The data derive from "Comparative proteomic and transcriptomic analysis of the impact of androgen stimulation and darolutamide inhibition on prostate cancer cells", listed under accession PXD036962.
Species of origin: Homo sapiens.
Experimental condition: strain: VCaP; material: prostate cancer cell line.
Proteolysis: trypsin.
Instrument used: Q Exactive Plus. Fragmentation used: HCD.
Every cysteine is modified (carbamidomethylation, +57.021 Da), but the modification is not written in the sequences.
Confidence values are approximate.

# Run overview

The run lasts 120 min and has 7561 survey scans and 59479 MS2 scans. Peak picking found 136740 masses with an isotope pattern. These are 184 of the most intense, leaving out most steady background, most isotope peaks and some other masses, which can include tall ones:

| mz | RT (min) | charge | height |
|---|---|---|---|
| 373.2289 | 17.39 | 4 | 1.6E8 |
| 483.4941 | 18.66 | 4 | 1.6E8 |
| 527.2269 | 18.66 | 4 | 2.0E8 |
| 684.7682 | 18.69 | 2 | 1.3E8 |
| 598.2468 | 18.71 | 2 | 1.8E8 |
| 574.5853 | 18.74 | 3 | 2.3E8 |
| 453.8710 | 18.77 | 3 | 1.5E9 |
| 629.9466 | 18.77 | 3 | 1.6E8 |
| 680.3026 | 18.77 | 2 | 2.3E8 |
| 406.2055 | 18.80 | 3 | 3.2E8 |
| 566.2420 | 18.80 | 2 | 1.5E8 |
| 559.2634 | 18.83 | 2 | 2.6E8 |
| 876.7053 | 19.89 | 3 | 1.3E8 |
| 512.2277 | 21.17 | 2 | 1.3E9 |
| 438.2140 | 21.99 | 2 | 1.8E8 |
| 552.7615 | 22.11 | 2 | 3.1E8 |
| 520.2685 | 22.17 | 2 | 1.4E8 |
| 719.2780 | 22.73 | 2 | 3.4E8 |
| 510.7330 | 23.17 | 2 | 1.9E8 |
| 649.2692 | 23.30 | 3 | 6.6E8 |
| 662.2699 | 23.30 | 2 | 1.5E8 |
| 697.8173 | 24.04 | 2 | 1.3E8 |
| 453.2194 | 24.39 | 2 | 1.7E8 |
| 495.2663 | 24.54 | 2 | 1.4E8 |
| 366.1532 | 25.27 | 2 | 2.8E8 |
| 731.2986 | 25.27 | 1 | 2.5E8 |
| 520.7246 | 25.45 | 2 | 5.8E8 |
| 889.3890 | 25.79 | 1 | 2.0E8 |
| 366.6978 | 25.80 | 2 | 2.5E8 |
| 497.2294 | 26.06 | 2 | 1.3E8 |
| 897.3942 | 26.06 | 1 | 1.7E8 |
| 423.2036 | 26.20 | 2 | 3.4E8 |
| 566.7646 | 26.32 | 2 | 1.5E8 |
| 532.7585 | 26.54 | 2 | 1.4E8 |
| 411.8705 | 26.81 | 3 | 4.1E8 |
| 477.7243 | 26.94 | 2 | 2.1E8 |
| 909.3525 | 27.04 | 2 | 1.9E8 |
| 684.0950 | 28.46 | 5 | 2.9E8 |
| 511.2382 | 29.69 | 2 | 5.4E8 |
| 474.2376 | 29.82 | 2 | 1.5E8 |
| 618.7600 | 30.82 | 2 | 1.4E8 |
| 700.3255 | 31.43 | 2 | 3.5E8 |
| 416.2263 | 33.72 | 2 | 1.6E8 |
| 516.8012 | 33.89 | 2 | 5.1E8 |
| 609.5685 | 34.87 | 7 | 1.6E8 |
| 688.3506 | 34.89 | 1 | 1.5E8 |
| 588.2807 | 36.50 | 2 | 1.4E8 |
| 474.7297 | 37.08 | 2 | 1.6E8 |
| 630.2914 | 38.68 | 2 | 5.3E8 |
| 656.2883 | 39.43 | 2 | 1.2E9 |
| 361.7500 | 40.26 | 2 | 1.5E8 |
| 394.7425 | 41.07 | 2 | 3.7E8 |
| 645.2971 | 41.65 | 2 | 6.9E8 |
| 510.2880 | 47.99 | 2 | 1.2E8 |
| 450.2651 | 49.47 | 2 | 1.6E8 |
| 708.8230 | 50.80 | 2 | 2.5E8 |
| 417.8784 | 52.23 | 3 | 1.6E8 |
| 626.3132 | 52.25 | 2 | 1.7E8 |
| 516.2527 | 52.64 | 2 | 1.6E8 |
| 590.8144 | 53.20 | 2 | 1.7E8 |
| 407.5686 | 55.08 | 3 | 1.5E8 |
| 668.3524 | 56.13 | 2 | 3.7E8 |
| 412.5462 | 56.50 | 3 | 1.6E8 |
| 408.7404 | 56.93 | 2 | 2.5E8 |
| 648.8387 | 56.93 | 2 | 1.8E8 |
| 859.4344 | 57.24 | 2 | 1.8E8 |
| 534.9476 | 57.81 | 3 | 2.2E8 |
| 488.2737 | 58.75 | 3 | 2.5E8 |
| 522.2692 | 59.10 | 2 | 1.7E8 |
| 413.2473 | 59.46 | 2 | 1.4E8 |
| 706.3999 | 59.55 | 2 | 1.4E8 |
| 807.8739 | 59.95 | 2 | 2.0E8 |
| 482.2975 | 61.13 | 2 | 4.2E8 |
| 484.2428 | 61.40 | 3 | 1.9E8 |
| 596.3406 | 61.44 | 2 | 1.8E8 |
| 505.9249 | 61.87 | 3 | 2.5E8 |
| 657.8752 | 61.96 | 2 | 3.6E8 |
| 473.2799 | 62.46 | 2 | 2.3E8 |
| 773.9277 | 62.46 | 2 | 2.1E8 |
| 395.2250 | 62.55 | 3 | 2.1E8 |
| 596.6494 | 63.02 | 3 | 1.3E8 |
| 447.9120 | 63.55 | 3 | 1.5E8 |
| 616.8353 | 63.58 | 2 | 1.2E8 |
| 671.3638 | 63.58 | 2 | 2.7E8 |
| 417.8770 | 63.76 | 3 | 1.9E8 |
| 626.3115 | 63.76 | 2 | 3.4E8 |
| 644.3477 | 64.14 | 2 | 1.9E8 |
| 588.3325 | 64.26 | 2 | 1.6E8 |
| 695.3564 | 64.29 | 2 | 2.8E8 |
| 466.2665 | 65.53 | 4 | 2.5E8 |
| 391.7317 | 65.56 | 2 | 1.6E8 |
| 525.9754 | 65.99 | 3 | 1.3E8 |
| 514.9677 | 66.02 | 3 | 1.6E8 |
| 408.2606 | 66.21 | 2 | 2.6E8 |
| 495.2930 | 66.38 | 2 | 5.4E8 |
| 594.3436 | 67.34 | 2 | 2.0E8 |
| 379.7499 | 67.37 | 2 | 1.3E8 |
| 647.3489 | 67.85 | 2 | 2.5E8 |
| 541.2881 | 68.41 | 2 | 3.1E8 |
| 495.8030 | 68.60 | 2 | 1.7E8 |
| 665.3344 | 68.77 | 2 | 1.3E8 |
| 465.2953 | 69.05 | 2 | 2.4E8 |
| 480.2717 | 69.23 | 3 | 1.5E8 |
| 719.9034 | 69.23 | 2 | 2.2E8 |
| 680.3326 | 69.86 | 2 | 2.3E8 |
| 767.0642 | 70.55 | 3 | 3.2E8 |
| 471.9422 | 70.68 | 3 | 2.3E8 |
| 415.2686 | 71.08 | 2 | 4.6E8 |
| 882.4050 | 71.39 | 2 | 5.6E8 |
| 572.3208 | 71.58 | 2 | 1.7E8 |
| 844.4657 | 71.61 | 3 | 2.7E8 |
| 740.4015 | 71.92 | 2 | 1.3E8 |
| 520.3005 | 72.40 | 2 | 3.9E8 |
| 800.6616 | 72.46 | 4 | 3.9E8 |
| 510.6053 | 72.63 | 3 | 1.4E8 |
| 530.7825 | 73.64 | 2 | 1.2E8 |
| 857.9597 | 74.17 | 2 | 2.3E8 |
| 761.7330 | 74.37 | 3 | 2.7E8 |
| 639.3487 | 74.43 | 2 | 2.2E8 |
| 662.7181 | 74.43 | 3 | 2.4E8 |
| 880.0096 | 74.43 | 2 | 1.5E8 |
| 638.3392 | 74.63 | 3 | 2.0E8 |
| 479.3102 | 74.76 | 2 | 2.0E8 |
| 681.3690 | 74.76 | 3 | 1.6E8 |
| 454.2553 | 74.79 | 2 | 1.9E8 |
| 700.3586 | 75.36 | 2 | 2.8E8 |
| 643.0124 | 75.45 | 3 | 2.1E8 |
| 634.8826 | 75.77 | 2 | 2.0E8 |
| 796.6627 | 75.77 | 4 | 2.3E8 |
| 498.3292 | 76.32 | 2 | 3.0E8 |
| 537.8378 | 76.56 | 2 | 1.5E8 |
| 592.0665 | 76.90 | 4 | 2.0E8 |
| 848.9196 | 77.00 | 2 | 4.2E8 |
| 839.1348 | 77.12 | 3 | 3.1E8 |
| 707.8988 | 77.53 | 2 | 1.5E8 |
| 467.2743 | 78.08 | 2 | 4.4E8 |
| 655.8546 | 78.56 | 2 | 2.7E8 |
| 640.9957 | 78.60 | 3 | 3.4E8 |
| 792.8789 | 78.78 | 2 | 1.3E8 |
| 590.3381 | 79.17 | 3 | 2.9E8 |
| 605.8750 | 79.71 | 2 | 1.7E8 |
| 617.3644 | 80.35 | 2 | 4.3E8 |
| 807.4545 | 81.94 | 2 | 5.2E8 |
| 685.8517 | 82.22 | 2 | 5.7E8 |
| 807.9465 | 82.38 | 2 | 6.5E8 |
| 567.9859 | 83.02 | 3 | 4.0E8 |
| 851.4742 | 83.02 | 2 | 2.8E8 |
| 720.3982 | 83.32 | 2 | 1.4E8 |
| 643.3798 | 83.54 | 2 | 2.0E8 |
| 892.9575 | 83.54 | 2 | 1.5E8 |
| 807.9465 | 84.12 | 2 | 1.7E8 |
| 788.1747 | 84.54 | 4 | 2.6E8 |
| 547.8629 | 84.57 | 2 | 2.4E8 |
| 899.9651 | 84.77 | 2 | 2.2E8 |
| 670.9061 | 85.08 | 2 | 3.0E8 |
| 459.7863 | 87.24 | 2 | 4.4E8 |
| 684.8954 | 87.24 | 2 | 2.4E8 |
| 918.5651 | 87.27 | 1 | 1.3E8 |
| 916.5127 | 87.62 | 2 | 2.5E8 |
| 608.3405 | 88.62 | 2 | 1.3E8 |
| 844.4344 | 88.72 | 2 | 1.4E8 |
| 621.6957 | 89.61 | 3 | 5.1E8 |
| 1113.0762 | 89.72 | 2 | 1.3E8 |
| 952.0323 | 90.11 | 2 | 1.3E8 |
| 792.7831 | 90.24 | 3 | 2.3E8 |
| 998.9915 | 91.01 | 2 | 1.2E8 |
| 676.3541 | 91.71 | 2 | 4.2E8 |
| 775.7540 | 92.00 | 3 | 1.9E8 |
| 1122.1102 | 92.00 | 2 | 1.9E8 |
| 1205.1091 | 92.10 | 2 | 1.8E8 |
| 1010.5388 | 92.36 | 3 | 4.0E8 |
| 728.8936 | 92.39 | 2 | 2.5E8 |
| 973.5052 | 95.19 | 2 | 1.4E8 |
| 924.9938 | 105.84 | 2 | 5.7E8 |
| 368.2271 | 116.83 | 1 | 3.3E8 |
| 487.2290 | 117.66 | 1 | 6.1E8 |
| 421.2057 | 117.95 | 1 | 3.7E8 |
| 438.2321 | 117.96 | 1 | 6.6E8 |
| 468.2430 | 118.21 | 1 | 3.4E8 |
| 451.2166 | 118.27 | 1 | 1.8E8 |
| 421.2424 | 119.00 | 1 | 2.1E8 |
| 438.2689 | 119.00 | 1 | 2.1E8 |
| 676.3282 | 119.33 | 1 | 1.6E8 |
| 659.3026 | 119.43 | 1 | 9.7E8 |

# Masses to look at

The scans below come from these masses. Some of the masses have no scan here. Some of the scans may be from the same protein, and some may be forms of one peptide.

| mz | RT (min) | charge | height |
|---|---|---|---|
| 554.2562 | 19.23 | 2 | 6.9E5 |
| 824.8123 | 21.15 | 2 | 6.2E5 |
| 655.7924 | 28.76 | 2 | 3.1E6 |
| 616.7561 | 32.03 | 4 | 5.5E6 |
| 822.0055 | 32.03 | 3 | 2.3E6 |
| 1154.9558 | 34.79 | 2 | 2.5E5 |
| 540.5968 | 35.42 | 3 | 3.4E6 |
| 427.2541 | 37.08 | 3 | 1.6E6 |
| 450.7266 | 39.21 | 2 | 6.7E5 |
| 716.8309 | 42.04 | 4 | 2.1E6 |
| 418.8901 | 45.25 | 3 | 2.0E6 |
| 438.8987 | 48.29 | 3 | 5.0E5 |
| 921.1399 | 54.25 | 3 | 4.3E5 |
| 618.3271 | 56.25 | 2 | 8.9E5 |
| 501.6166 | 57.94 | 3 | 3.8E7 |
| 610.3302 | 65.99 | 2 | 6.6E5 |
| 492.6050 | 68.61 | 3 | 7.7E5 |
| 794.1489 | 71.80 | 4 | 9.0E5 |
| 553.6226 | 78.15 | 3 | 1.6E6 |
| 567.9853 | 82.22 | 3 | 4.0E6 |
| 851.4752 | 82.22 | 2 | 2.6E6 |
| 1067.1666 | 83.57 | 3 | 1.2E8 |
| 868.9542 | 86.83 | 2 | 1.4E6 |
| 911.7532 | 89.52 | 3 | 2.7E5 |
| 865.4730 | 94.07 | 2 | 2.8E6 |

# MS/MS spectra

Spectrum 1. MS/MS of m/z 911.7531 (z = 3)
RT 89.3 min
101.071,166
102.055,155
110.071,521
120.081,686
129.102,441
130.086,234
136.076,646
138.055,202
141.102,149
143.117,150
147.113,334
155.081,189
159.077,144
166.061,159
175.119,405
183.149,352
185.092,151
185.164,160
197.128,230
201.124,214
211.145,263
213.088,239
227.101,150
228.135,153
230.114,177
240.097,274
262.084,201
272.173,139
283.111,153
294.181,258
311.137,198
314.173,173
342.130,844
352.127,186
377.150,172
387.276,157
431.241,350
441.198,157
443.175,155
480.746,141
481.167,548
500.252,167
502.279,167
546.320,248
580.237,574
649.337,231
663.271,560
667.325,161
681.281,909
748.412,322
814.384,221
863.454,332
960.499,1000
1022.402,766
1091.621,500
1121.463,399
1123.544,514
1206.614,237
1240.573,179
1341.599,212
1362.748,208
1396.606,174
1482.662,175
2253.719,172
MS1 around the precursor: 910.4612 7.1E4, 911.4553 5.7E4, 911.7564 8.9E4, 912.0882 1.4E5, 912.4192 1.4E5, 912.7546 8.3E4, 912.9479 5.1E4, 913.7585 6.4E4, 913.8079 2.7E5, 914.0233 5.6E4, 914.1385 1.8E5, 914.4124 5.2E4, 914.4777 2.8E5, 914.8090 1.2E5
ID: [+27.9949]-HGEEVTPEDVLSAAM[+15.9949]YPDVFAHFK (probable, 90%)
From: Pyruvate carboxylase, mitochondrial (PC, P11498)
Ions assigned: y1 = 147.113 | y2 = 294.181 | y3 = 431.241 | y4 = 502.279 | y5 = 649.337 | y6 = 748.412 | y7 = 863.454 | y8 = 960.499 | y8 2+ = 480.746 | y9 = 1123.544 | b1 = 166.061 | b3 = 352.127 | b4 = 481.167 | b5 = 580.237 | b6 = 681.281 | b9 = 1022.402 | b10 = 1121.463 | y1-H2O = 129.102 | y1-NH3 = 130.086 | y13-NH3 = 1482.662 | b6-H2O = 663.271 | internal SA = 159.077 | internal PD-CO = 185.092 | internal VT = 201.124 | internal PD = 213.088 | internal PE = 227.101 | internal SAA = 230.114 | internal PED = 342.130 | internal SAAM[+15.9949] = 377.150 | internal PEDV = 441.198 | internal TPED = 443.175 | immonium E = 102.055 | immonium H = 110.071 | immonium F = 120.081 | immonium Y = 136.076

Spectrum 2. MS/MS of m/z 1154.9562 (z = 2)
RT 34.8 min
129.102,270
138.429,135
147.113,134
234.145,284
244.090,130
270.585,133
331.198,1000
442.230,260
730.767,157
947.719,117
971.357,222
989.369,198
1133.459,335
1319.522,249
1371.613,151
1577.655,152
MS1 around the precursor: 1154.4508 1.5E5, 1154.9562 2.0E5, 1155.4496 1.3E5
ID: GADEDDEKEWGDDEEEQPSK with an M+1 precursor (probable, 90%)
From: Spliceosome associated factor 3, U4/U6 recycling protein (SART3, Q15020)
Ions assigned: y1 = 147.113 | y2 = 234.145 | y3 = 331.198 | y10 = 1133.459 | b3 = 244.090 | b9 = 989.369 | y1-H2O = 129.102 | y4-NH3 = 442.230 | b9-H2O = 971.357

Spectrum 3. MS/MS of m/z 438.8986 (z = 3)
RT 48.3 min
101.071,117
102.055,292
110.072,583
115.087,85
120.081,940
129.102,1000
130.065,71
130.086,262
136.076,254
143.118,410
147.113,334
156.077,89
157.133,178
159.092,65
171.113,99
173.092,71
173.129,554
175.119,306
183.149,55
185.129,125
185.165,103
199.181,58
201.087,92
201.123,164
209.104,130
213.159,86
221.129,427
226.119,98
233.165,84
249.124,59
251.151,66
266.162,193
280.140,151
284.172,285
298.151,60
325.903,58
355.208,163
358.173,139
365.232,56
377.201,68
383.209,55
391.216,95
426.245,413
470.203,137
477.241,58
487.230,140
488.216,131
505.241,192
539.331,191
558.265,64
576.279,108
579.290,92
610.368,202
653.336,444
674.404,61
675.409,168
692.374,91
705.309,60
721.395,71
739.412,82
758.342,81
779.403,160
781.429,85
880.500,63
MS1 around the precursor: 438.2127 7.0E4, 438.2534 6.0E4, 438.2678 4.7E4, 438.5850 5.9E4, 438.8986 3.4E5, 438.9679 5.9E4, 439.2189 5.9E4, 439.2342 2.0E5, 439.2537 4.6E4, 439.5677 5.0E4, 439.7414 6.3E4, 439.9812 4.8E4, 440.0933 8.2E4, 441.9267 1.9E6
ID: [+27.9949]-KSNFAEALAAHK (likely, 80%); KS[+27.9949]NFAEALAAHK (unlikely, 5%); none of these (unlikely, 15%)
From: Protein disulfide-isomerase (P4HB, P07237)
Ions assigned for the first candidate: y1 = 147.113 | y2 = 284.172 | y3 = 355.208 | y4 = 426.245 | y5 = 539.331 | y6 = 610.368 | y7 = 739.412 | b3 = 358.173 | b4 = 505.241 | b5 = 576.279 | y1-NH3 = 130.086 | y2-H2O = 266.162 | y7-H2O = 721.395 | b2-H2O = 226.119 | b4-H2O = 487.230 | b4-NH3 = 488.216 | b5-H2O = 558.265 | b7-H2O = 758.342 | a1 = 129.102 | internal AL-CO = 157.133 | internal AE-CO = 173.092 | internal AL = 185.129 | internal AE = 201.087 | internal AH = 209.104 | internal AAH = 280.140 | immonium E = 102.055 | immonium H = 110.072 | immonium F = 120.081

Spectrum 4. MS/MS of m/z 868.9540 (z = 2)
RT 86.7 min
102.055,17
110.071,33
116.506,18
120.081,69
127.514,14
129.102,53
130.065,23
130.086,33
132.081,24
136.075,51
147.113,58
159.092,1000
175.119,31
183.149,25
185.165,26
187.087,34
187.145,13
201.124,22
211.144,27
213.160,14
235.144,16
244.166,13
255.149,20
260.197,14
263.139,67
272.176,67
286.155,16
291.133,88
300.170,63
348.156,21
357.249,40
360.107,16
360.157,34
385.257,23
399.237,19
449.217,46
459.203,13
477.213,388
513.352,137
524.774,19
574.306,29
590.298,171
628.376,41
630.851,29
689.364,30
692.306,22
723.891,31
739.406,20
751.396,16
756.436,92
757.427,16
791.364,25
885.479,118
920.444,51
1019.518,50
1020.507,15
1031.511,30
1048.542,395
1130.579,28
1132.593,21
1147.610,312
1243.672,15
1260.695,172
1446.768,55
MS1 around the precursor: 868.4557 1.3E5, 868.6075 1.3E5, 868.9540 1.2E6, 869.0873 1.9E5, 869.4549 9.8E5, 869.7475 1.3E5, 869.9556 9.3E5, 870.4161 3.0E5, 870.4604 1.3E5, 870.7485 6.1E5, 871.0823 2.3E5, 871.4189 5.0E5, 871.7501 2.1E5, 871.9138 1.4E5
ID: [+27.9949]-YVWLVYEQDRPLK (probable, 90%)
From: Phosphatidylethanolamine-binding protein 1 (PEBP1, P30086)
Ions assigned: y1 = 147.113 | y2 = 260.197 | y3 = 357.249 | y4 = 513.352 | y5 = 628.376 | y6 = 756.436 | y7 = 885.479 | y8 = 1048.542 | y8 2+ = 524.774 | y9 = 1147.610 | y9 2+ = 574.306 | y10 = 1260.695 | y10 2+ = 630.851 | y11 = 1446.768 | y11 2+ = 723.891 | b2 = 291.133 | b3 = 477.213 | b4 = 590.298 | b5 = 689.364 | y1-H2O = 129.102 | y1-NH3 = 130.086 | y6-NH3 = 739.406 | y8-NH3 = 1031.511 | y9-NH3 = 1130.579 | y10-NH3 = 1243.672 | b3-H2O = 459.203 | a2 = 263.139 | a3 = 449.217 | internal PL-CO = 183.149 | internal LV-CO = 185.165 | internal PL = 211.144 | internal LV = 213.160 | internal WL-CO = 272.176 | internal VW = 286.155 | internal WL = 300.170 | internal VWL = 399.237 | immonium E = 102.055 | immonium Y = 136.075 | immonium W = 159.092

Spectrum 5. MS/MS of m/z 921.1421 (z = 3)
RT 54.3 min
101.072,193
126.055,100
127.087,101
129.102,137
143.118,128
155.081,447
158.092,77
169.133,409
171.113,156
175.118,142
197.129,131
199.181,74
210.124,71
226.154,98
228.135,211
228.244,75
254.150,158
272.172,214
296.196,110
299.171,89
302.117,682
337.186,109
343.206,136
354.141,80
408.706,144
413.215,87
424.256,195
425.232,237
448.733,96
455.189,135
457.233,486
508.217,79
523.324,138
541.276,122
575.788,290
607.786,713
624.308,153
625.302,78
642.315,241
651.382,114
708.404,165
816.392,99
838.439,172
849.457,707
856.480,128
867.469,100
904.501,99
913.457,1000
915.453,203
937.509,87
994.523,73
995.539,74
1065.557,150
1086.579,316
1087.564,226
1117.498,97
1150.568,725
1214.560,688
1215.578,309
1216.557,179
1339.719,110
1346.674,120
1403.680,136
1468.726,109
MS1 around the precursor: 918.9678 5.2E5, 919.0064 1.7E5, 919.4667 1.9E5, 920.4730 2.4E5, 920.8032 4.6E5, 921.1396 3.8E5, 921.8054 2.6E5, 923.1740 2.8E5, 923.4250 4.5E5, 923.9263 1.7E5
ID: not identified

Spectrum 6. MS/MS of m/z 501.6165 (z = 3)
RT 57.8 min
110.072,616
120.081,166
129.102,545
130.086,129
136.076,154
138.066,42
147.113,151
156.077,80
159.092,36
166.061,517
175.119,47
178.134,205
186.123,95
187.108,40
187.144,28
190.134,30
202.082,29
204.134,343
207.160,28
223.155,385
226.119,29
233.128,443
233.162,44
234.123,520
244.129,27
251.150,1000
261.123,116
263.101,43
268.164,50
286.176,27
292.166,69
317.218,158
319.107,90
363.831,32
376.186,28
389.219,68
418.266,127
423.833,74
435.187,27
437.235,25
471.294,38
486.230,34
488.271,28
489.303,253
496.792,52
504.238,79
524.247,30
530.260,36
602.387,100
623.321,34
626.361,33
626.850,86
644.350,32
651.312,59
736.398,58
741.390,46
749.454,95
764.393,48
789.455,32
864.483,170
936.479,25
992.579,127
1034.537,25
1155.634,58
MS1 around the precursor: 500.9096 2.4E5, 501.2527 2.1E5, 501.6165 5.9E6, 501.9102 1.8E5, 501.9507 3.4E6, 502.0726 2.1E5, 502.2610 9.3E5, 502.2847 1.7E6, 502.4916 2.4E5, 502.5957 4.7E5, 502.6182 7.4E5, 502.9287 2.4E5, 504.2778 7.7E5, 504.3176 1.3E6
ID: LHPYKDFIATLGK (confident, 99%)
From: Prostatic acid phosphatase (ACP3, P15309)
Ions assigned: y1 = 147.113 | y2 = 204.134 | y3 = 317.218 | y4 = 418.266 | y5 = 489.303 | y6 = 602.387 | y7 = 749.454 | y8 = 864.483 | y9 = 992.579 | y9 2+ = 496.792 | y10 = 1155.634 | y11 2+ = 626.850 | b2 = 251.150 | y1-H2O = 129.102 | y1-NH3 = 130.086 | y2-H2O = 186.123 | y2-NH3 = 187.108 | y5-H2O = 471.294 | a2 = 223.155 | internal PY-CO = 233.128 | internal KD = 244.129 | internal PY = 261.123 | internal DF = 263.101 | internal IAT-H2O = 268.164 | internal IAT = 286.176 | internal YK = 292.166 | internal DFI = 376.186 | internal PYK = 389.219 | internal PYKDF = 651.312 | internal PYKDFI = 764.393 | immonium H = 110.072 | immonium F = 120.081 | immonium Y = 136.076

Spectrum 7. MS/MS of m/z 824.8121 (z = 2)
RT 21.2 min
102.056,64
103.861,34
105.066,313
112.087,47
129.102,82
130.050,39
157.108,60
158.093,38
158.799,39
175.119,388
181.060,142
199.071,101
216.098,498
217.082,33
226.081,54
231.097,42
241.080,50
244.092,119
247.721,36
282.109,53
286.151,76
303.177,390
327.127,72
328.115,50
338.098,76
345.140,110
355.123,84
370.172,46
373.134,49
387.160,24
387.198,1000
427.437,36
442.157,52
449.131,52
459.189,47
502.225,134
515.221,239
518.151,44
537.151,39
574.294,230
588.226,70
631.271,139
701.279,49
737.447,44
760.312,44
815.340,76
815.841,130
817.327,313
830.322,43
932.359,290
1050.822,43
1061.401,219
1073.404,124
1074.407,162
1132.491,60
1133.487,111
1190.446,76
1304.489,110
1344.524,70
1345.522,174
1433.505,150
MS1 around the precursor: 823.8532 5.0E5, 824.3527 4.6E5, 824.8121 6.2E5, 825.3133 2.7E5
ID: SQENEEDGEEDPDR (confident, 99%)
From: Presenilin-2 (PSEN2, P49810)
Ions assigned: y1 = 175.119 | y3 = 387.198 | y4 = 502.225 | y5 = 631.271 | y6 = 760.312 | y7 = 817.327 | y8 = 932.359 | y9 = 1061.401 | y10 = 1190.446 | y11 = 1304.489 | b2 = 216.098 | b3 = 345.140 | b4 = 459.189 | b5 = 588.226 | y1-H2O = 157.108 | y1-NH3 = 158.093 | y3-NH3 = 370.172 | b2-NH3 = 199.071 | b3-H2O = 327.127 | b3-NH3 = 328.115 | b4-NH3 = 442.157 | internal EN-H2O = 226.081 | internal EN = 244.092 | internal ENE-H2O = 355.123 | internal ENE = 373.134 | immonium E = 102.056 | immonium R-NH3 = 112.087

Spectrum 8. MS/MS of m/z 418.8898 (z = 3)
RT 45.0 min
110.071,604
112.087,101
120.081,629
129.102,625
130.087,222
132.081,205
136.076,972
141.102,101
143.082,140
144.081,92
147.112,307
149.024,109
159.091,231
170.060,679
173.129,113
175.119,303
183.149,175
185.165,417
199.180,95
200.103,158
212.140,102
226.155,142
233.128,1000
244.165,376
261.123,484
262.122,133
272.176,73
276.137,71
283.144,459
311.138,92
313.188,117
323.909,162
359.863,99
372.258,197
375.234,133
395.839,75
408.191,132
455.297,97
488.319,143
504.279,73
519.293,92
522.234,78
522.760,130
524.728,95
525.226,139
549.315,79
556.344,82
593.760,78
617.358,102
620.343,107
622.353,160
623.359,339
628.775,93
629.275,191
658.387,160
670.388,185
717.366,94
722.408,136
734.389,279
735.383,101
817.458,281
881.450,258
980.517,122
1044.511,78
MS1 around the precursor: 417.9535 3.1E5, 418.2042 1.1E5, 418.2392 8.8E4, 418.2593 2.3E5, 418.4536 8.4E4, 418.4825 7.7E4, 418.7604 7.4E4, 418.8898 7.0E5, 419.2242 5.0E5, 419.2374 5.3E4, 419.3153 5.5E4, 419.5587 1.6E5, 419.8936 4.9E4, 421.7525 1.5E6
ID: LPYFNTM[+15.9949]KPK (confident, 99%)
From: Cyclin-dependent kinase 12 (CDK12, Q9NYV4) (or a close relative)
Ions assigned: y1 = 147.112 | y2 = 244.165 | y3 = 372.258 | y4 = 519.293 | y5 = 620.343 | y6 = 734.389 | y7 = 881.450 | y8 = 1044.511 | y8 2+ = 522.760 | y1-H2O = 129.102 | y1-NH3 = 130.087 | y2-H2O = 226.155 | y4-CH4SO = 455.297 | y5-CH4SO = 556.344 | y6-CH4SO = 670.388 | y6-NH3 = 717.366 | y7-CH4SO = 817.458 | y8-CH4SO = 980.517 | a2 = 183.149 | internal PYF = 408.191 | internal PYFN = 522.234 | immonium F = 120.081 | immonium Y = 136.076

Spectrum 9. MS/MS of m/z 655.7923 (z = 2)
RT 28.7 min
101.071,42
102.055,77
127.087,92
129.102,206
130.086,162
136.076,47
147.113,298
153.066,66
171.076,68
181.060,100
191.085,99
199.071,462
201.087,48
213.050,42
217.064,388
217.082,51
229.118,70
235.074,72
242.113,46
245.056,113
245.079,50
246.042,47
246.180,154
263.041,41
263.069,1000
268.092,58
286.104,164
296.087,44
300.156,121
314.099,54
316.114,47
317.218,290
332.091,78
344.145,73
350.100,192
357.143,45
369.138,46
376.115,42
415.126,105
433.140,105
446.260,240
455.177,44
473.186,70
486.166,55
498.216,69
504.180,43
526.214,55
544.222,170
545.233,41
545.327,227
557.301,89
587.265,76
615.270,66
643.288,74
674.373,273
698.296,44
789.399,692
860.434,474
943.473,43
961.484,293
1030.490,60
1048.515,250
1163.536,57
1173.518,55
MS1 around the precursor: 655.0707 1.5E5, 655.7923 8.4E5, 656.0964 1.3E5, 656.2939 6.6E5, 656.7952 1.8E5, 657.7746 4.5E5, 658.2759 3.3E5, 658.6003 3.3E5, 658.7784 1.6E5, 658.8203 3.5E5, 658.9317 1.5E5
ID: M[+15.9949]DSTAN[+0.9840]EVEAVK (confident, 99%)
From: Protein disulfide-isomerase (P4HB, P07237)
Ions assigned: y1 = 147.113 | y2 = 246.180 | y3 = 317.218 | y4 = 446.260 | y5 = 545.327 | y6 = 674.373 | y7 = 789.399 | y8 = 860.434 | y9 = 961.484 | y10 = 1048.515 | y11 = 1163.536 | b2 = 263.069 | b3 = 350.100 | y1-H2O = 129.102 | y1-NH3 = 130.086 | y9-H2O = 943.473 | b2-CH4SO = 199.071 | b2-H2O = 245.056 | b3-CH4SO = 286.104 | b3-H2O = 332.091 | b4-H2O = 433.140 | b5-H2O = 504.180 | a2 = 235.074 | internal EA = 201.087 | internal EV = 229.118 | internal VEA = 300.156 | internal AN[+0.9840]E = 316.114 | internal N[+0.9840]EV = 344.145 | internal N[+0.9840]EVE = 473.186 | immonium E = 102.055

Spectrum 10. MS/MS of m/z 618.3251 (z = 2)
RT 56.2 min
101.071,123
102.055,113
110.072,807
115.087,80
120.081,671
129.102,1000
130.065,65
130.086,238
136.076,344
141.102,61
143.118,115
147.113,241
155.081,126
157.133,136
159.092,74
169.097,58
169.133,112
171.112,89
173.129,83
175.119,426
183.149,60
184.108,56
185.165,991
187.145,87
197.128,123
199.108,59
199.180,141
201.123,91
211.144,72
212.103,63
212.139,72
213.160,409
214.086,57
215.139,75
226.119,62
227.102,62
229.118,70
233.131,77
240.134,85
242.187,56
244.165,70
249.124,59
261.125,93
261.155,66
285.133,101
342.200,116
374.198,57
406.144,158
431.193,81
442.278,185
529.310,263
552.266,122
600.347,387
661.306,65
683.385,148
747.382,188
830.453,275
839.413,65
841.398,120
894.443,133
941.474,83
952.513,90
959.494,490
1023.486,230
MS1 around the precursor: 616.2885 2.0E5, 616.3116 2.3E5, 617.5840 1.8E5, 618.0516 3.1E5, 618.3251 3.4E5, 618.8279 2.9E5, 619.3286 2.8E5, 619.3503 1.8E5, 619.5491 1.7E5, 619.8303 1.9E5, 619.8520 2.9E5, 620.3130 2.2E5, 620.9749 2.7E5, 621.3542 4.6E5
ID: LVEFM[+15.9949]ASGPIR (confident, 99%)
From: Nucleoside diphosphate kinase 6 (NME6, O75414)
Ions assigned: y1 = 175.119 | y4 = 442.278 | y5 = 529.310 | y6 = 600.347 | y7 = 747.382 | y7 2+ = 374.198 | y8 = 894.443 | y9 = 1023.486 | b2 = 213.160 | b3 = 342.200 | y7-CH4SO = 683.385 | y8-CH4SO = 830.453 | y9-CH4SO = 959.494 | a2 = 185.165 | immonium E = 102.055 | immonium F = 120.081

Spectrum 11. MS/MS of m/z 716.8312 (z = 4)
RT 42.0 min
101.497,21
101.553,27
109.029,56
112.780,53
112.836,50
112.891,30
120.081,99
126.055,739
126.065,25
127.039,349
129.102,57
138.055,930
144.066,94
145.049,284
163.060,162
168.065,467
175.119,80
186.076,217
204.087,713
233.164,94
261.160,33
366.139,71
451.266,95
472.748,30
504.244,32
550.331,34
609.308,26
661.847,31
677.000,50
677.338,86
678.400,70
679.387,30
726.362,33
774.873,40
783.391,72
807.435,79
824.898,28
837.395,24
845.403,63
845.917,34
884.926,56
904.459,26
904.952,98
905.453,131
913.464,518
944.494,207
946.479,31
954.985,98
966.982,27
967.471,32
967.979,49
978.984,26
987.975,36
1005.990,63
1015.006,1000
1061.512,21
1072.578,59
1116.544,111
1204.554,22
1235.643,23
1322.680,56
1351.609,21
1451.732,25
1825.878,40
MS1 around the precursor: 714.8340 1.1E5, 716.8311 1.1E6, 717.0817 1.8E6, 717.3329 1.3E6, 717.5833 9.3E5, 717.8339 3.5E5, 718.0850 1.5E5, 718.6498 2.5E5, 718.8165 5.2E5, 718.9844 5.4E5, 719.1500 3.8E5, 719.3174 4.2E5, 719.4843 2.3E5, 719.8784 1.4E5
ID: FLN[+1038.3751]ESYKHEQVYIR (probable, 90%)
From: Prostatic acid phosphatase (ACP3, P15309)
Ions assigned: y1 = 175.119 | y3 = 451.266 | y4 = 550.331 | y5 = 678.400 | y6 = 807.435 | y7 = 944.494 | y7 2+ = 472.748 | y8 = 1072.578 | y9 = 1235.643 | y10 = 1322.680 | y10 2+ = 661.847 | y11 = 1451.732 | y11 2+ = 726.362 | y12 2+ = 783.391 | b2 = 261.160 | b4 = 504.244 | y12-NH3 2+ = 774.873 | a2 = 233.164 | oxonium HexNAc fragment = 138.055 | oxonium HexNAc fragment = 144.066 | oxonium HexNAc-2H2O = 168.065 | oxonium HexNAc-H2O = 186.076 | oxonium HexNAc = 204.087 | oxonium HexHexNAc = 366.139 | Y0 3+ = 609.308 | Y1 3+ = 677.000 | Y0 2+ = 913.464 | Y1 2+ = 1015.006 | Y2 2+ = 1116.544 | immonium F = 120.081 | Y1 3+ 13C = 677.338

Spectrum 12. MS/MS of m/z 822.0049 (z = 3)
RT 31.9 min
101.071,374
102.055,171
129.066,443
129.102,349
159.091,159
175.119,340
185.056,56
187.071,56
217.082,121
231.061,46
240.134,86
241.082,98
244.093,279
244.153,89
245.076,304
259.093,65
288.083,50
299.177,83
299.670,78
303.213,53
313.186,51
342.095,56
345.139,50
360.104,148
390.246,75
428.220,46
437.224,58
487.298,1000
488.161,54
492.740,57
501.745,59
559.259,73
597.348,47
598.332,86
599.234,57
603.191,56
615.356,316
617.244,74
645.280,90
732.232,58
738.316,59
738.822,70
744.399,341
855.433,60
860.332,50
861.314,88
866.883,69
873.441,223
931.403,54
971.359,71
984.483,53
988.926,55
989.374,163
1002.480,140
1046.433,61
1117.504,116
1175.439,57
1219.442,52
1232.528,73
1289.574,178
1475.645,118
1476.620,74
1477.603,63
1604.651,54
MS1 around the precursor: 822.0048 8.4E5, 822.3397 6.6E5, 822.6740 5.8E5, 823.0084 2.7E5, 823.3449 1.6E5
ID: GADEDDEKEWGDDEEEQPSKR (confident, 99%)
From: Spliceosome associated factor 3, U4/U6 recycling protein (SART3, Q15020)
Ions assigned: y1 = 175.119 | y2 = 303.213 | y3 = 390.246 | y4 = 487.298 | y4 2+ = 244.153 | y5 = 615.356 | y6 = 744.399 | y7 = 873.441 | y7 2+ = 437.224 | y8 = 1002.480 | y8 2+ = 501.745 | y9 = 1117.504 | y9 2+ = 559.259 | y10 = 1232.528 | y11 = 1289.574 | y11 2+ = 645.280 | y12 = 1475.645 | y12 2+ = 738.316 | y14 2+ = 866.883 | y15 2+ = 931.403 | y16 2+ = 988.926 | y17 2+ = 1046.433 | b2 = 129.066 | b3 = 244.093 | b5 = 488.161 | b6 = 603.191 | b7 = 732.232 | b8 = 860.332 | b9 = 989.374 | b10 = 1175.439 | y5-H2O = 597.348 | y5-NH3 = 598.332 | y5-H2O 2+ = 299.177 | y5-NH3 2+ = 299.670 | y7-H2O = 855.433 | y7-H2O 2+ = 428.220 | y8-H2O = 984.483 | y8-H2O 2+ = 492.740 | b9-H2O = 971.359 | a2 = 101.071 | internal AD = 187.071 | internal DE-CO = 217.082 | internal DD = 231.061 | internal EE-H2O = 241.082 | internal DE = 245.076 | internal EE = 259.093 | internal GDD = 288.083 | internal PSK = 313.186 | internal DED-H2O = 342.095 | internal DED = 360.104 | immonium E = 102.055 | immonium W = 159.091 | y12 2+ 13C = 738.822

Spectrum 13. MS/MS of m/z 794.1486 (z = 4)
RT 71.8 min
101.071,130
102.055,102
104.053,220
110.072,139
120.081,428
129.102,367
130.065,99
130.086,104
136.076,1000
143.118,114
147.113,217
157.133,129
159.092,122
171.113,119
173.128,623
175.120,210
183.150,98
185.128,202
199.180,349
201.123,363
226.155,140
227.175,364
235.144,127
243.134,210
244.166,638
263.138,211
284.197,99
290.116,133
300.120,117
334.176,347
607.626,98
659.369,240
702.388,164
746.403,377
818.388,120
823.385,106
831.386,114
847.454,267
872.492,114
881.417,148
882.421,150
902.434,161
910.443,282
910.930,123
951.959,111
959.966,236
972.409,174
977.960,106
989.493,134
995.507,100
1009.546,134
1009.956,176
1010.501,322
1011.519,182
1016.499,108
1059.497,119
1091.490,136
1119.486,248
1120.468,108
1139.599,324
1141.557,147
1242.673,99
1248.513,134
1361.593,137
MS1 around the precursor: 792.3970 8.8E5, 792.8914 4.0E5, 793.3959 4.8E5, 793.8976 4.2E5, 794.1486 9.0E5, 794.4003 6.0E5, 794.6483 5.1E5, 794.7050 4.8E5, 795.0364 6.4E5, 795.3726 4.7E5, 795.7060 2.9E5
ID: no reliable match

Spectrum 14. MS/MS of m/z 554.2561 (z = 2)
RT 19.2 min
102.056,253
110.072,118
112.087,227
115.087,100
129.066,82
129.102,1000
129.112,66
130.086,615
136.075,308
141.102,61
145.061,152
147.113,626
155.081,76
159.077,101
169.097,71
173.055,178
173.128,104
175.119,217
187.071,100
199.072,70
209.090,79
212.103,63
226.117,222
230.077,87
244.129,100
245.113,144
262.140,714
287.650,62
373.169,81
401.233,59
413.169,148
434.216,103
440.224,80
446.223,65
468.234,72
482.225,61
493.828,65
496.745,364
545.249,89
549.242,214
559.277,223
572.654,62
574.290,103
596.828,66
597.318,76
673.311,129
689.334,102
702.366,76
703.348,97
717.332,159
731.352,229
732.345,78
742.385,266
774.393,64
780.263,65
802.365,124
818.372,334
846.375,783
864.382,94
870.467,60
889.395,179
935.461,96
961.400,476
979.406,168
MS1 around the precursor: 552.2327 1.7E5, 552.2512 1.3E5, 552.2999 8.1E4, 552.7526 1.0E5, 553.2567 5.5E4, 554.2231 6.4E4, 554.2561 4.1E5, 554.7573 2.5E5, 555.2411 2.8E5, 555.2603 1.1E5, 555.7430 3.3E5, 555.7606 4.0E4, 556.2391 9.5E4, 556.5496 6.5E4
ID: DGGYRPAEDK (confident, 99%)
From: E3 SUMO-protein ligase ZBED1 (ZBED1, O96006)
Ions assigned: y1 = 147.113 | y2 = 262.140 | y5 = 559.277 | y8 = 935.461 | y8 2+ = 468.234 | y9 2+ = 496.745 | b2 = 173.055 | b3 = 230.077 | b5 = 549.242 | b7 = 717.332 | b8 = 846.375 | b9 = 961.400 | y1-H2O = 129.102 | y1-NH3 = 130.086 | y2-H2O = 244.129 | y2-NH3 = 245.113 | y3-H2O = 373.169 | a2 = 145.061 | a7 = 689.334 | precursor-H2O 2+ = 545.249 | internal PA-CO = 141.102 | internal PA = 169.097 | internal PAED = 413.169 | internal GGYR = 434.216 | immonium E = 102.056 | immonium R-NH3 = 112.087 | immonium R = 129.112 | immonium Y = 136.075

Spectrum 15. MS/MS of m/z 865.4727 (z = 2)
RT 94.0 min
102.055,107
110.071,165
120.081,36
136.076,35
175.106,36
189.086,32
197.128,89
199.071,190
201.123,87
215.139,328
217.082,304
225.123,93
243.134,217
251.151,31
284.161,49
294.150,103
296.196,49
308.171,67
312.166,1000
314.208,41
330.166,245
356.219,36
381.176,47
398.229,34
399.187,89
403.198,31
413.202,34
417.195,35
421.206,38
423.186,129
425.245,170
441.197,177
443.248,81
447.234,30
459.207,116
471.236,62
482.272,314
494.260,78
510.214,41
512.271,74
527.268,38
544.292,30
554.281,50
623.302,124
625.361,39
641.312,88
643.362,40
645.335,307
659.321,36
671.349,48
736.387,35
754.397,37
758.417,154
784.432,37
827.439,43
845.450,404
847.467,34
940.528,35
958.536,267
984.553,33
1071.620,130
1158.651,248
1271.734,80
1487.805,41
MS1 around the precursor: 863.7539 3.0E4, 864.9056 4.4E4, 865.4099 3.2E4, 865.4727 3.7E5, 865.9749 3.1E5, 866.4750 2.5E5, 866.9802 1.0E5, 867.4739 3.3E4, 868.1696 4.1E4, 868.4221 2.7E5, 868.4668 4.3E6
ID: unassigned

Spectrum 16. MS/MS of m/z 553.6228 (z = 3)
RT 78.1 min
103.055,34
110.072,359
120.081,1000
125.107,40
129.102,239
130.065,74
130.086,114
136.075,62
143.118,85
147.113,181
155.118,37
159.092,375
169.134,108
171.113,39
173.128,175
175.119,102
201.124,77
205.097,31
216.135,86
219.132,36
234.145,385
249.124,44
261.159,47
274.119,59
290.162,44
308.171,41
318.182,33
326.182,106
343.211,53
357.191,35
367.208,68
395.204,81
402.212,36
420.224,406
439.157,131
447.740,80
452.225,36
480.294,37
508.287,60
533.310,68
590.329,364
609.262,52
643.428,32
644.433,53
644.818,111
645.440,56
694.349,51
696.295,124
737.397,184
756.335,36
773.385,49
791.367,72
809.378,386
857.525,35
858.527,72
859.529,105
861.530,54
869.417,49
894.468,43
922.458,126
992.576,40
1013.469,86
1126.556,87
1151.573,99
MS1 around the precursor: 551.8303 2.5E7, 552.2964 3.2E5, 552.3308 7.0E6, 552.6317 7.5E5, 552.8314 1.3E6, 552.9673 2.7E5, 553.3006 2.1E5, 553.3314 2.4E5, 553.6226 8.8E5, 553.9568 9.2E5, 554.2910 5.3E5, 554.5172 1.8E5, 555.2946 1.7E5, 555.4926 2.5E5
ID: LSGLHGQ[+0.9840]DLFGIWSK (confident, 98%)
From: Prostatic acid phosphatase (ACP3, P15309)
Ions assigned: y1 = 147.113 | y2 = 234.145 | y3 = 420.224 | y4 = 533.310 | y5 = 590.329 | y6 = 737.397 | y10 = 1151.573 | y11 2+ = 644.818 | y14 2+ = 773.385 | b2 = 201.124 | b5 = 508.287 | b7 = 694.349 | b8 = 809.378 | b9 = 922.458 | b11 = 1126.556 | y1-H2O = 129.102 | y1-NH3 = 130.086 | y2-H2O = 216.135 | y3-H2O = 402.212 | b8-H2O = 791.367 | a2 = 173.128 | a5 = 480.294 | a9 = 894.468 | internal GL-CO = 143.118 | internal GL = 171.113 | internal FG = 205.097 | internal LF = 261.159 | internal WS = 274.119 | internal GLH = 308.171 | internal LFG = 318.182 | internal GIW = 357.191 | internal SGLH = 395.204 | internal HGQ[+0.9840]D = 439.157 | immonium H = 110.072 | immonium F = 120.081 | immonium W = 159.092

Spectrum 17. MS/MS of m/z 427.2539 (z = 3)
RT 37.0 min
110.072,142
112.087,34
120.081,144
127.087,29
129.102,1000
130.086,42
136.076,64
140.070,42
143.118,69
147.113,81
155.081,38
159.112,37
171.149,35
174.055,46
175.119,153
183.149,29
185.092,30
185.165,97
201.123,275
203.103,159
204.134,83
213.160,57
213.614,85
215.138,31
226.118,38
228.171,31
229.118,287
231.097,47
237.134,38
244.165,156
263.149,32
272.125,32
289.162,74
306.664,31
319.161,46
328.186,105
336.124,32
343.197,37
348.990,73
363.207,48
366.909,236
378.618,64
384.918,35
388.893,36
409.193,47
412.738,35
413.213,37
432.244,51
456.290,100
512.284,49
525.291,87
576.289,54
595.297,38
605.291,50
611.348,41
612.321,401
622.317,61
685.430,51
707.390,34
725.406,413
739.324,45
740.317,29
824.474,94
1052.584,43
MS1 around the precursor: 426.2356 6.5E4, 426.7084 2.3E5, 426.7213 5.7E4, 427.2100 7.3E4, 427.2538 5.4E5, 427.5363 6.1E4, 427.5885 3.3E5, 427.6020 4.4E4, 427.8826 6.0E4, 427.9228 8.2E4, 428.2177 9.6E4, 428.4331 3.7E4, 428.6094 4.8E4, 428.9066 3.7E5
ID: VKDLVLSVHNR (confident, 99%)
From: Spliceosome associated factor 3, U4/U6 recycling protein (SART3, Q15020)
Ions assigned: y1 = 175.119 | y2 = 289.162 | y3 2+ = 213.614 | y4 = 525.291 | y4 2+ = 263.149 | y5 = 612.321 | y5 2+ = 306.664 | y6 = 725.406 | y6 2+ = 363.207 | y7 = 824.474 | y7 2+ = 412.738 | y9 = 1052.584 | b2 = 228.171 | b3 = 343.197 | y3-NH3 = 409.193 | y5-NH3 = 595.297 | y6-H2O = 707.390 | internal DLV = 328.186 | immonium H = 110.072 | immonium R-NH3 = 112.087

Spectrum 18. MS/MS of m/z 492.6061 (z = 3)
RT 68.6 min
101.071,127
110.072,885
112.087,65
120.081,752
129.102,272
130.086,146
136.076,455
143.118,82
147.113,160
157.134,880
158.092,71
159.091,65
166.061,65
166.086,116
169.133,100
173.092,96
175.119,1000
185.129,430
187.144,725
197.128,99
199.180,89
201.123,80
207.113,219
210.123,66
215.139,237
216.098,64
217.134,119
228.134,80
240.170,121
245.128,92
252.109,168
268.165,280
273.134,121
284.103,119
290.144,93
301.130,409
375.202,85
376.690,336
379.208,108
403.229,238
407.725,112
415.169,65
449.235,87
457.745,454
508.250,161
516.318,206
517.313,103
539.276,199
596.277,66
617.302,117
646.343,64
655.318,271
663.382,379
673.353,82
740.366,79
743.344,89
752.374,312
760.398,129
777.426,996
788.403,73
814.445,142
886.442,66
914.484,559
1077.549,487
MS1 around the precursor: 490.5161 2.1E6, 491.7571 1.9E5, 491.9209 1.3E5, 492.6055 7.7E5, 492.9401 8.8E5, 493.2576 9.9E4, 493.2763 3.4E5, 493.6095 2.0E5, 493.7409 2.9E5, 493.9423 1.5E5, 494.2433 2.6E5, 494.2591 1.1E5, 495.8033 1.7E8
ID: LATIYHNFLLDR (confident, 99%)
From: SH3 domain and tetratricopeptide repeat-containing protein 1 (SH3TC1, Q8TE82)
Ions assigned: y1 = 175.119 | y2 = 290.144 | y3 = 403.229 | y4 = 516.318 | y5 = 663.382 | y6 = 777.426 | y7 = 914.484 | y7 2+ = 457.745 | y8 = 1077.549 | y8 2+ = 539.276 | y10 2+ = 646.343 | b2 = 185.129 | y1-NH3 = 158.092 | y6-NH3 = 760.398 | y7-NH3 2+ = 449.235 | y11-NH3 2+ = 673.353 | b3-H2O = 268.165 | a2 = 157.134 | internal AT = 173.092 | internal TI-CO = 187.144 | internal TI-H2O = 197.128 | internal TI = 215.139 | internal HN = 252.109 | internal YH-CO = 273.134 | internal YH = 301.130 | internal NFL = 375.202 | immonium H = 110.072 | immonium R-NH3 = 112.087 | immonium F = 120.081 | immonium Y = 136.076

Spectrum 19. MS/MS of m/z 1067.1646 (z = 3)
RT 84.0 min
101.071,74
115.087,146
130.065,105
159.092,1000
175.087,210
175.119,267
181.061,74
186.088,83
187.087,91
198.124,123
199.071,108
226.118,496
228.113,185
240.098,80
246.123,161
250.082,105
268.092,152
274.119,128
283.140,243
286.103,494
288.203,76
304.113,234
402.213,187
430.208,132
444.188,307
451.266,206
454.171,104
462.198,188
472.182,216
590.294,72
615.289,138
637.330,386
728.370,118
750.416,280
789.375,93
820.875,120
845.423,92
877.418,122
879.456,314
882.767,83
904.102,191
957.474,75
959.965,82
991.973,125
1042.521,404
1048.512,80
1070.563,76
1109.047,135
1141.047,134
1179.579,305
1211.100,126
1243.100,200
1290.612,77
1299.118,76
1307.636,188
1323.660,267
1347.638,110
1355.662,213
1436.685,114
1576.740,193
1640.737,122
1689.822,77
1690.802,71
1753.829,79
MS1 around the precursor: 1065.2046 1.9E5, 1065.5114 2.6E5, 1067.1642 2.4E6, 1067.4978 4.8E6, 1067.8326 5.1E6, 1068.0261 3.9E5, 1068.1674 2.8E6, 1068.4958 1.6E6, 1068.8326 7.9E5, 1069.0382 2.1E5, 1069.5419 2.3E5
ID: ESSWPQGFGQLTQLGM[+15.9949]EQHYELGEYIR (confident, 99%)
From: Prostatic acid phosphatase (ACP3, P15309)
Ions assigned: y1 = 175.119 | y2 = 288.203 | y3 = 451.266 | y5 = 637.330 | y6 = 750.416 | y7 = 879.456 | y8 = 1042.521 | y9 = 1179.579 | y9 2+ = 590.294 | y10 = 1307.636 | y11 = 1436.685 | y13 = 1640.737 | y13 2+ = 820.875 | y14 = 1753.829 | y14 2+ = 877.418 | y16 2+ = 991.973 | y17 2+ = 1048.512 | y19 2+ = 1141.047 | y21 2+ = 1243.100 | y23 2+ = 1355.662 | b3 = 304.113 | y10-NH3 = 1290.612 | y13-CH4SO = 1576.740 | y14-CH4SO = 1689.822 | y16-CH4SO 2+ = 959.965 | y19-CH4SO 2+ = 1109.047 | y21-CH4SO 2+ = 1211.100 | y23-CH4SO 2+ = 1323.660 | b2-H2O = 199.071 | b3-H2O = 286.103 | b4-H2O = 472.182 | internal QG = 186.088 | internal PQ-CO = 198.124 | internal PQ = 226.118 | internal SW-CO = 246.123 | internal SW = 274.119 | internal PQG = 283.140 | internal PQGF = 430.208 | internal PQGFGQ = 615.289 | immonium Q = 101.071 | immonium W = 159.092

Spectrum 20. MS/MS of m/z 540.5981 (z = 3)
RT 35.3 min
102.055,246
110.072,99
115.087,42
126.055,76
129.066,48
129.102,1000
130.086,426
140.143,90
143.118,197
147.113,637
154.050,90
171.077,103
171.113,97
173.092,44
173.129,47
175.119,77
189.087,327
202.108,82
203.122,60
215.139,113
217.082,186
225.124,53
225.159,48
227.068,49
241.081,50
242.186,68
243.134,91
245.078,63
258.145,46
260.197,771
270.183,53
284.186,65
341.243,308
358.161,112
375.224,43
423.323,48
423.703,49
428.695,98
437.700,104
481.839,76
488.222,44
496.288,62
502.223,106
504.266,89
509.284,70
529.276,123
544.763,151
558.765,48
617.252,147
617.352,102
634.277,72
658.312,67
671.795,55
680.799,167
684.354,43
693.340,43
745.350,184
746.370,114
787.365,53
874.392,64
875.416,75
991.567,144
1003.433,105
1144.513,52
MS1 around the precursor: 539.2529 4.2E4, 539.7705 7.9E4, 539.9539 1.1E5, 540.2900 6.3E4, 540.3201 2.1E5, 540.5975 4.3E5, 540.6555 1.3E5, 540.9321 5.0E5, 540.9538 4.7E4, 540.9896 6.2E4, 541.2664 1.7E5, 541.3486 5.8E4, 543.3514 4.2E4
ID: SEERDKEELEDLK (confident, 99%)
From: A-kinase anchor protein 9 (AKAP9, Q99996)
Ions assigned: y1 = 147.113 | y2 = 260.197 | y3 = 375.224 | y4 = 504.266 | y5 = 617.352 | b2 = 217.082 | b4 = 502.223 | b5 = 617.252 | b6 = 745.350 | b7 = 874.392 | b7 2+ = 437.700 | b8 = 1003.433 | b9 2+ = 558.765 | b11 2+ = 680.799 | y1-H2O = 129.102 | y1-NH3 = 130.086 | y2-H2O = 242.186 | b7-H2O 2+ = 428.695 | b11-H2O 2+ = 671.795 | a2 = 189.087 | internal EL-CO = 215.139 | internal EL-H2O = 225.124 | internal ED-H2O = 227.068 | internal EL = 243.134 | internal ED = 245.078 | internal KE = 258.145 | internal LED = 358.161 | internal ERDK = 529.276 | immonium E = 102.055

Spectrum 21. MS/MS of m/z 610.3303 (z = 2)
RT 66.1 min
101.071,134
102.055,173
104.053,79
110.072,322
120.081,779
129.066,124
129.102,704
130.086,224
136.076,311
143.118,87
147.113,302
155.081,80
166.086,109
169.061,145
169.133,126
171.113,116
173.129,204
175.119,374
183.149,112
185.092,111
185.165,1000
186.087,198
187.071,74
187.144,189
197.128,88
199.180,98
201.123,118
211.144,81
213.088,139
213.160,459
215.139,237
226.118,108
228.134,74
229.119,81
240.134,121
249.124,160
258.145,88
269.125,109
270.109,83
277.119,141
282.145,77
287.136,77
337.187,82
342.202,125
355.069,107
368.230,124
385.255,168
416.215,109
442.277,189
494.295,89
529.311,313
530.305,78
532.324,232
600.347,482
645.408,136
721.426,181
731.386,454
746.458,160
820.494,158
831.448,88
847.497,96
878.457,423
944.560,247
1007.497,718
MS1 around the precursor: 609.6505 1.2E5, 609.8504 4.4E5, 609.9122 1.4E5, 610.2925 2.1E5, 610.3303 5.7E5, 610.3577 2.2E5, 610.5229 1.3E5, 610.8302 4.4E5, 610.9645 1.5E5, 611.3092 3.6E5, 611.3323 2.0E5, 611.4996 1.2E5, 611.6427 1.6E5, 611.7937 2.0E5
Compared with scan 10, this peptide measures about 15.99 Da lighter. Recurring here: that scan's b2, b3, y1, y4, y5 and y6. Moved by the same mass: scan 10's y7 to 731.386, y8 to 878.457, y9 to 1007.497.
ID: LVEFMASGPIR (confident, 99%)
From: Nucleoside diphosphate kinase 6 (NME6, O75414)
Ions assigned: y1 = 175.119 | y3 = 385.255 | y4 = 442.277 | y5 = 529.311 | y6 = 600.347 | y7 = 731.386 | y8 = 878.457 | y9 = 1007.497 | b2 = 213.160 | b3 = 342.202 | y3-NH3 = 368.230 | a2 = 185.165 | internal GP = 155.081 | internal PI-CO = 183.149 | internal VE-CO = 201.123 | internal PI = 211.144 | internal VE = 229.119 | internal EF-CO = 249.124 | internal EF = 277.119 | immonium E = 102.055 | immonium M = 104.053 | immonium F = 120.081
Probable co-eluting peptide: GQTLVVQFTVK, charge 2, m/z 610.36; its peaks: y1 = 147.113 | b2 = 186.087 | b3 = 287.136 | y4 = 494.295 | y6 = 721.426 | y7 = 820.494

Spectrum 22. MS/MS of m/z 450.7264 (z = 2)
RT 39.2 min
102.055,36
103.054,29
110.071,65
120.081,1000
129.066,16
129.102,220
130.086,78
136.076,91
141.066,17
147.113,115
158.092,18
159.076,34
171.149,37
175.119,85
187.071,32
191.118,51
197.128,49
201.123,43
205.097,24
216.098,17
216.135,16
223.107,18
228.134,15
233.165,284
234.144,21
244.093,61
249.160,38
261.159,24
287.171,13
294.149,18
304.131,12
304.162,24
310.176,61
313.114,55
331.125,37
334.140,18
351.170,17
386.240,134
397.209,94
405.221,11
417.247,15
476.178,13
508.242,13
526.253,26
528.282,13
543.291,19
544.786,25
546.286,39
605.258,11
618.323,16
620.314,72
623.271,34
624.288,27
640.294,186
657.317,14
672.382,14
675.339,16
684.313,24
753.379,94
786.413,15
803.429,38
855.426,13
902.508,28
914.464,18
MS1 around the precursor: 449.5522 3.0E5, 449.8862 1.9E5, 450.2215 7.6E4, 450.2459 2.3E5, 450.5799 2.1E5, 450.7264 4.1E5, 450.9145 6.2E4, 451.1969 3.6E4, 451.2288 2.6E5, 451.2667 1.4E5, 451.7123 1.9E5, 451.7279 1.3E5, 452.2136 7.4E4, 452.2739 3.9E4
ID: FLNESYK (confident, 99%)
From: Prostatic acid phosphatase (ACP3, P15309)
Ions assigned: y1 = 147.113 | y2 = 310.176 | y3 = 397.209 | y4 = 526.253 | y5 = 640.294 | y6 = 753.379 | b2 = 261.159 | y1-H2O = 129.102 | y1-NH3 = 130.086 | y4-H2O = 508.242 | y5-NH3 = 623.271 | a2 = 233.165 | internal NE-CO = 216.098 | internal LN = 228.134 | internal NE = 244.093 | internal NES-H2O = 313.114 | internal NES = 331.125 | immonium E = 102.055 | immonium F = 120.081 | immonium Y = 136.076

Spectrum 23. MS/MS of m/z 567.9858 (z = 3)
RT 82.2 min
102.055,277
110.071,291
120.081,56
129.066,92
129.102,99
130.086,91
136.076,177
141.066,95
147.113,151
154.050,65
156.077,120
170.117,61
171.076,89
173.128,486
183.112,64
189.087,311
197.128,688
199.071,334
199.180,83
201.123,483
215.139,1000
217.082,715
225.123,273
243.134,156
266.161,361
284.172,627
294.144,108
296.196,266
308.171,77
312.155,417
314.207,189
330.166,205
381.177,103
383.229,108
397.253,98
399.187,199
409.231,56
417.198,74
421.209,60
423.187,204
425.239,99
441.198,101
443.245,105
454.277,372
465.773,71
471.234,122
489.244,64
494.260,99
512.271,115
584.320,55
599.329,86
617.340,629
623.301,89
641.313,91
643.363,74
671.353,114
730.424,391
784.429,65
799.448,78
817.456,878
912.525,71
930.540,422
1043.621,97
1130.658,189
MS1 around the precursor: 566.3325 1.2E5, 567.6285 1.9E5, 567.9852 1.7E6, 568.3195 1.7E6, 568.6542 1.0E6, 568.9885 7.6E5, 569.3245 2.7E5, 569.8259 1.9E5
ID: ELSELSLLSLYGIHK (confident, 99%)
From: Prostatic acid phosphatase (ACP3, P15309)
Ions assigned: y1 = 147.113 | y2 = 284.172 | y3 = 397.253 | y4 = 454.277 | y5 = 617.340 | y6 = 730.424 | y7 = 817.456 | y7 2+ = 409.231 | y8 = 930.540 | y8 2+ = 465.773 | y9 = 1043.621 | y10 = 1130.658 | b2 = 243.134 | b3 = 330.166 | y1-H2O = 129.102 | y1-NH3 = 130.086 | y2-H2O = 266.161 | y7-H2O = 799.448 | y8-H2O = 912.525 | b2-H2O = 225.123 | b3-H2O = 312.155 | b4-H2O = 441.198 | b6-H2O = 641.313 | a1 = 102.055 | a2 = 215.139 | internal LS-CO = 173.128 | internal LS-H2O = 183.112 | internal SE-CO = 189.087 | internal SE-H2O = 199.071 | internal LS = 201.123 | internal SE = 217.082 | internal LSL-H2O = 296.196 | internal GIH = 308.171 | internal LSL = 314.207 | internal SELS = 417.198 | internal SLYG = 421.209 | internal YGIH = 471.234 | immonium H = 110.071 | immonium Y = 136.076

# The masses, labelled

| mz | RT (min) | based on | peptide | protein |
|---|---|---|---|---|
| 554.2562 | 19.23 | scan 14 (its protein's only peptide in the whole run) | DGGYRPAEDK | ZBED1 (rests on one peptide) |
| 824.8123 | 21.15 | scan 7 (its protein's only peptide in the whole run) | SQENEEDGEEDPDR | PSEN2 (rests on one peptide) |
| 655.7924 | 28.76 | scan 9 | M[+15.9949]DSTAN[+0.9840]EVEAVK | P4HB |
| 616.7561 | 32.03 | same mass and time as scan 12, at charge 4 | GADEDDEKEWGDDEEEQPSKR | SART3 |
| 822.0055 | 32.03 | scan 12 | GADEDDEKEWGDDEEEQPSKR | SART3 |
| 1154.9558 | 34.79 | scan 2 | GADEDDEKEWGDDEEEQPSK with an M+1 precursor | SART3 |
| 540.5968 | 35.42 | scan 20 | SEERDKEELEDLK | AKAP9 |
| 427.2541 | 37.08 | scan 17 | VKDLVLSVHNR | SART3 |
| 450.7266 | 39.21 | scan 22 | FLNESYK | ACP3 |
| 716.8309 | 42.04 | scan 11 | FLN[+1038.3751]ESYKHEQVYIR | ACP3 |
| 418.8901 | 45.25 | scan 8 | LPYFNTM[+15.9949]KPK | CDK12 (or a close relative) |
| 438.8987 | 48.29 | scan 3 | [+27.9949]-KSNFAEALAAHK (site uncertain) | P4HB |
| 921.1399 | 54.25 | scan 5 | unknown | - |
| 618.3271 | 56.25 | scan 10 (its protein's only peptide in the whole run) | LVEFM[+15.9949]ASGPIR | NME6 (rests on one peptide) |
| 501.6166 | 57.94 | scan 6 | LHPYKDFIATLGK | ACP3 |
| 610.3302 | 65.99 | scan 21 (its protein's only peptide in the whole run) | LVEFMASGPIR | NME6 (rests on one peptide) |
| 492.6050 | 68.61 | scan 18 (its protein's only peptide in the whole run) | LATIYHNFLLDR | SH3TC1 (rests on one peptide) |
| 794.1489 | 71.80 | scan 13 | unknown | - |
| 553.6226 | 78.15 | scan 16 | LSGLHGQ[+0.9840]DLFGIWSK | ACP3 |
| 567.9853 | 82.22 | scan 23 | ELSELSLLSLYGIHK | ACP3 |
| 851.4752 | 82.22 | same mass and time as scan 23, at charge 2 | ELSELSLLSLYGIHK | ACP3 |
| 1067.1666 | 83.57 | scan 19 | ESSWPQGFGQLTQLGM[+15.9949]EQHYELGEYIR | ACP3 |
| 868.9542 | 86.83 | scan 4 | [+27.9949]-YVWLVYEQDRPLK | PEBP1 |
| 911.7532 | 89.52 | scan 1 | [+27.9949]-HGEEVTPEDVLSAAM[+15.9949]YPDVFAHFK | PC |
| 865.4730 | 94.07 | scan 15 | unknown | - |

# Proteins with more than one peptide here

- Scans 2, 12 and 17: 3 peptides of Spliceosome associated factor 3, U4/U6 recycling protein (SART3, Q15020). These scans cover residues 360-370 and 624-644 of its 963 residues.
- Scans 3 and 9: 2 peptides of Protein disulfide-isomerase (P4HB, P07237). These scans cover residues 31-42 and 425-436 of its 508 residues.
- Scans 6, 11, 16, 19, 22 and 23: 6 peptides of Prostatic acid phosphatase (ACP3, P15309). These scans cover residues 60-86, 92-105, 181-208 and 237-251 of its 386 residues.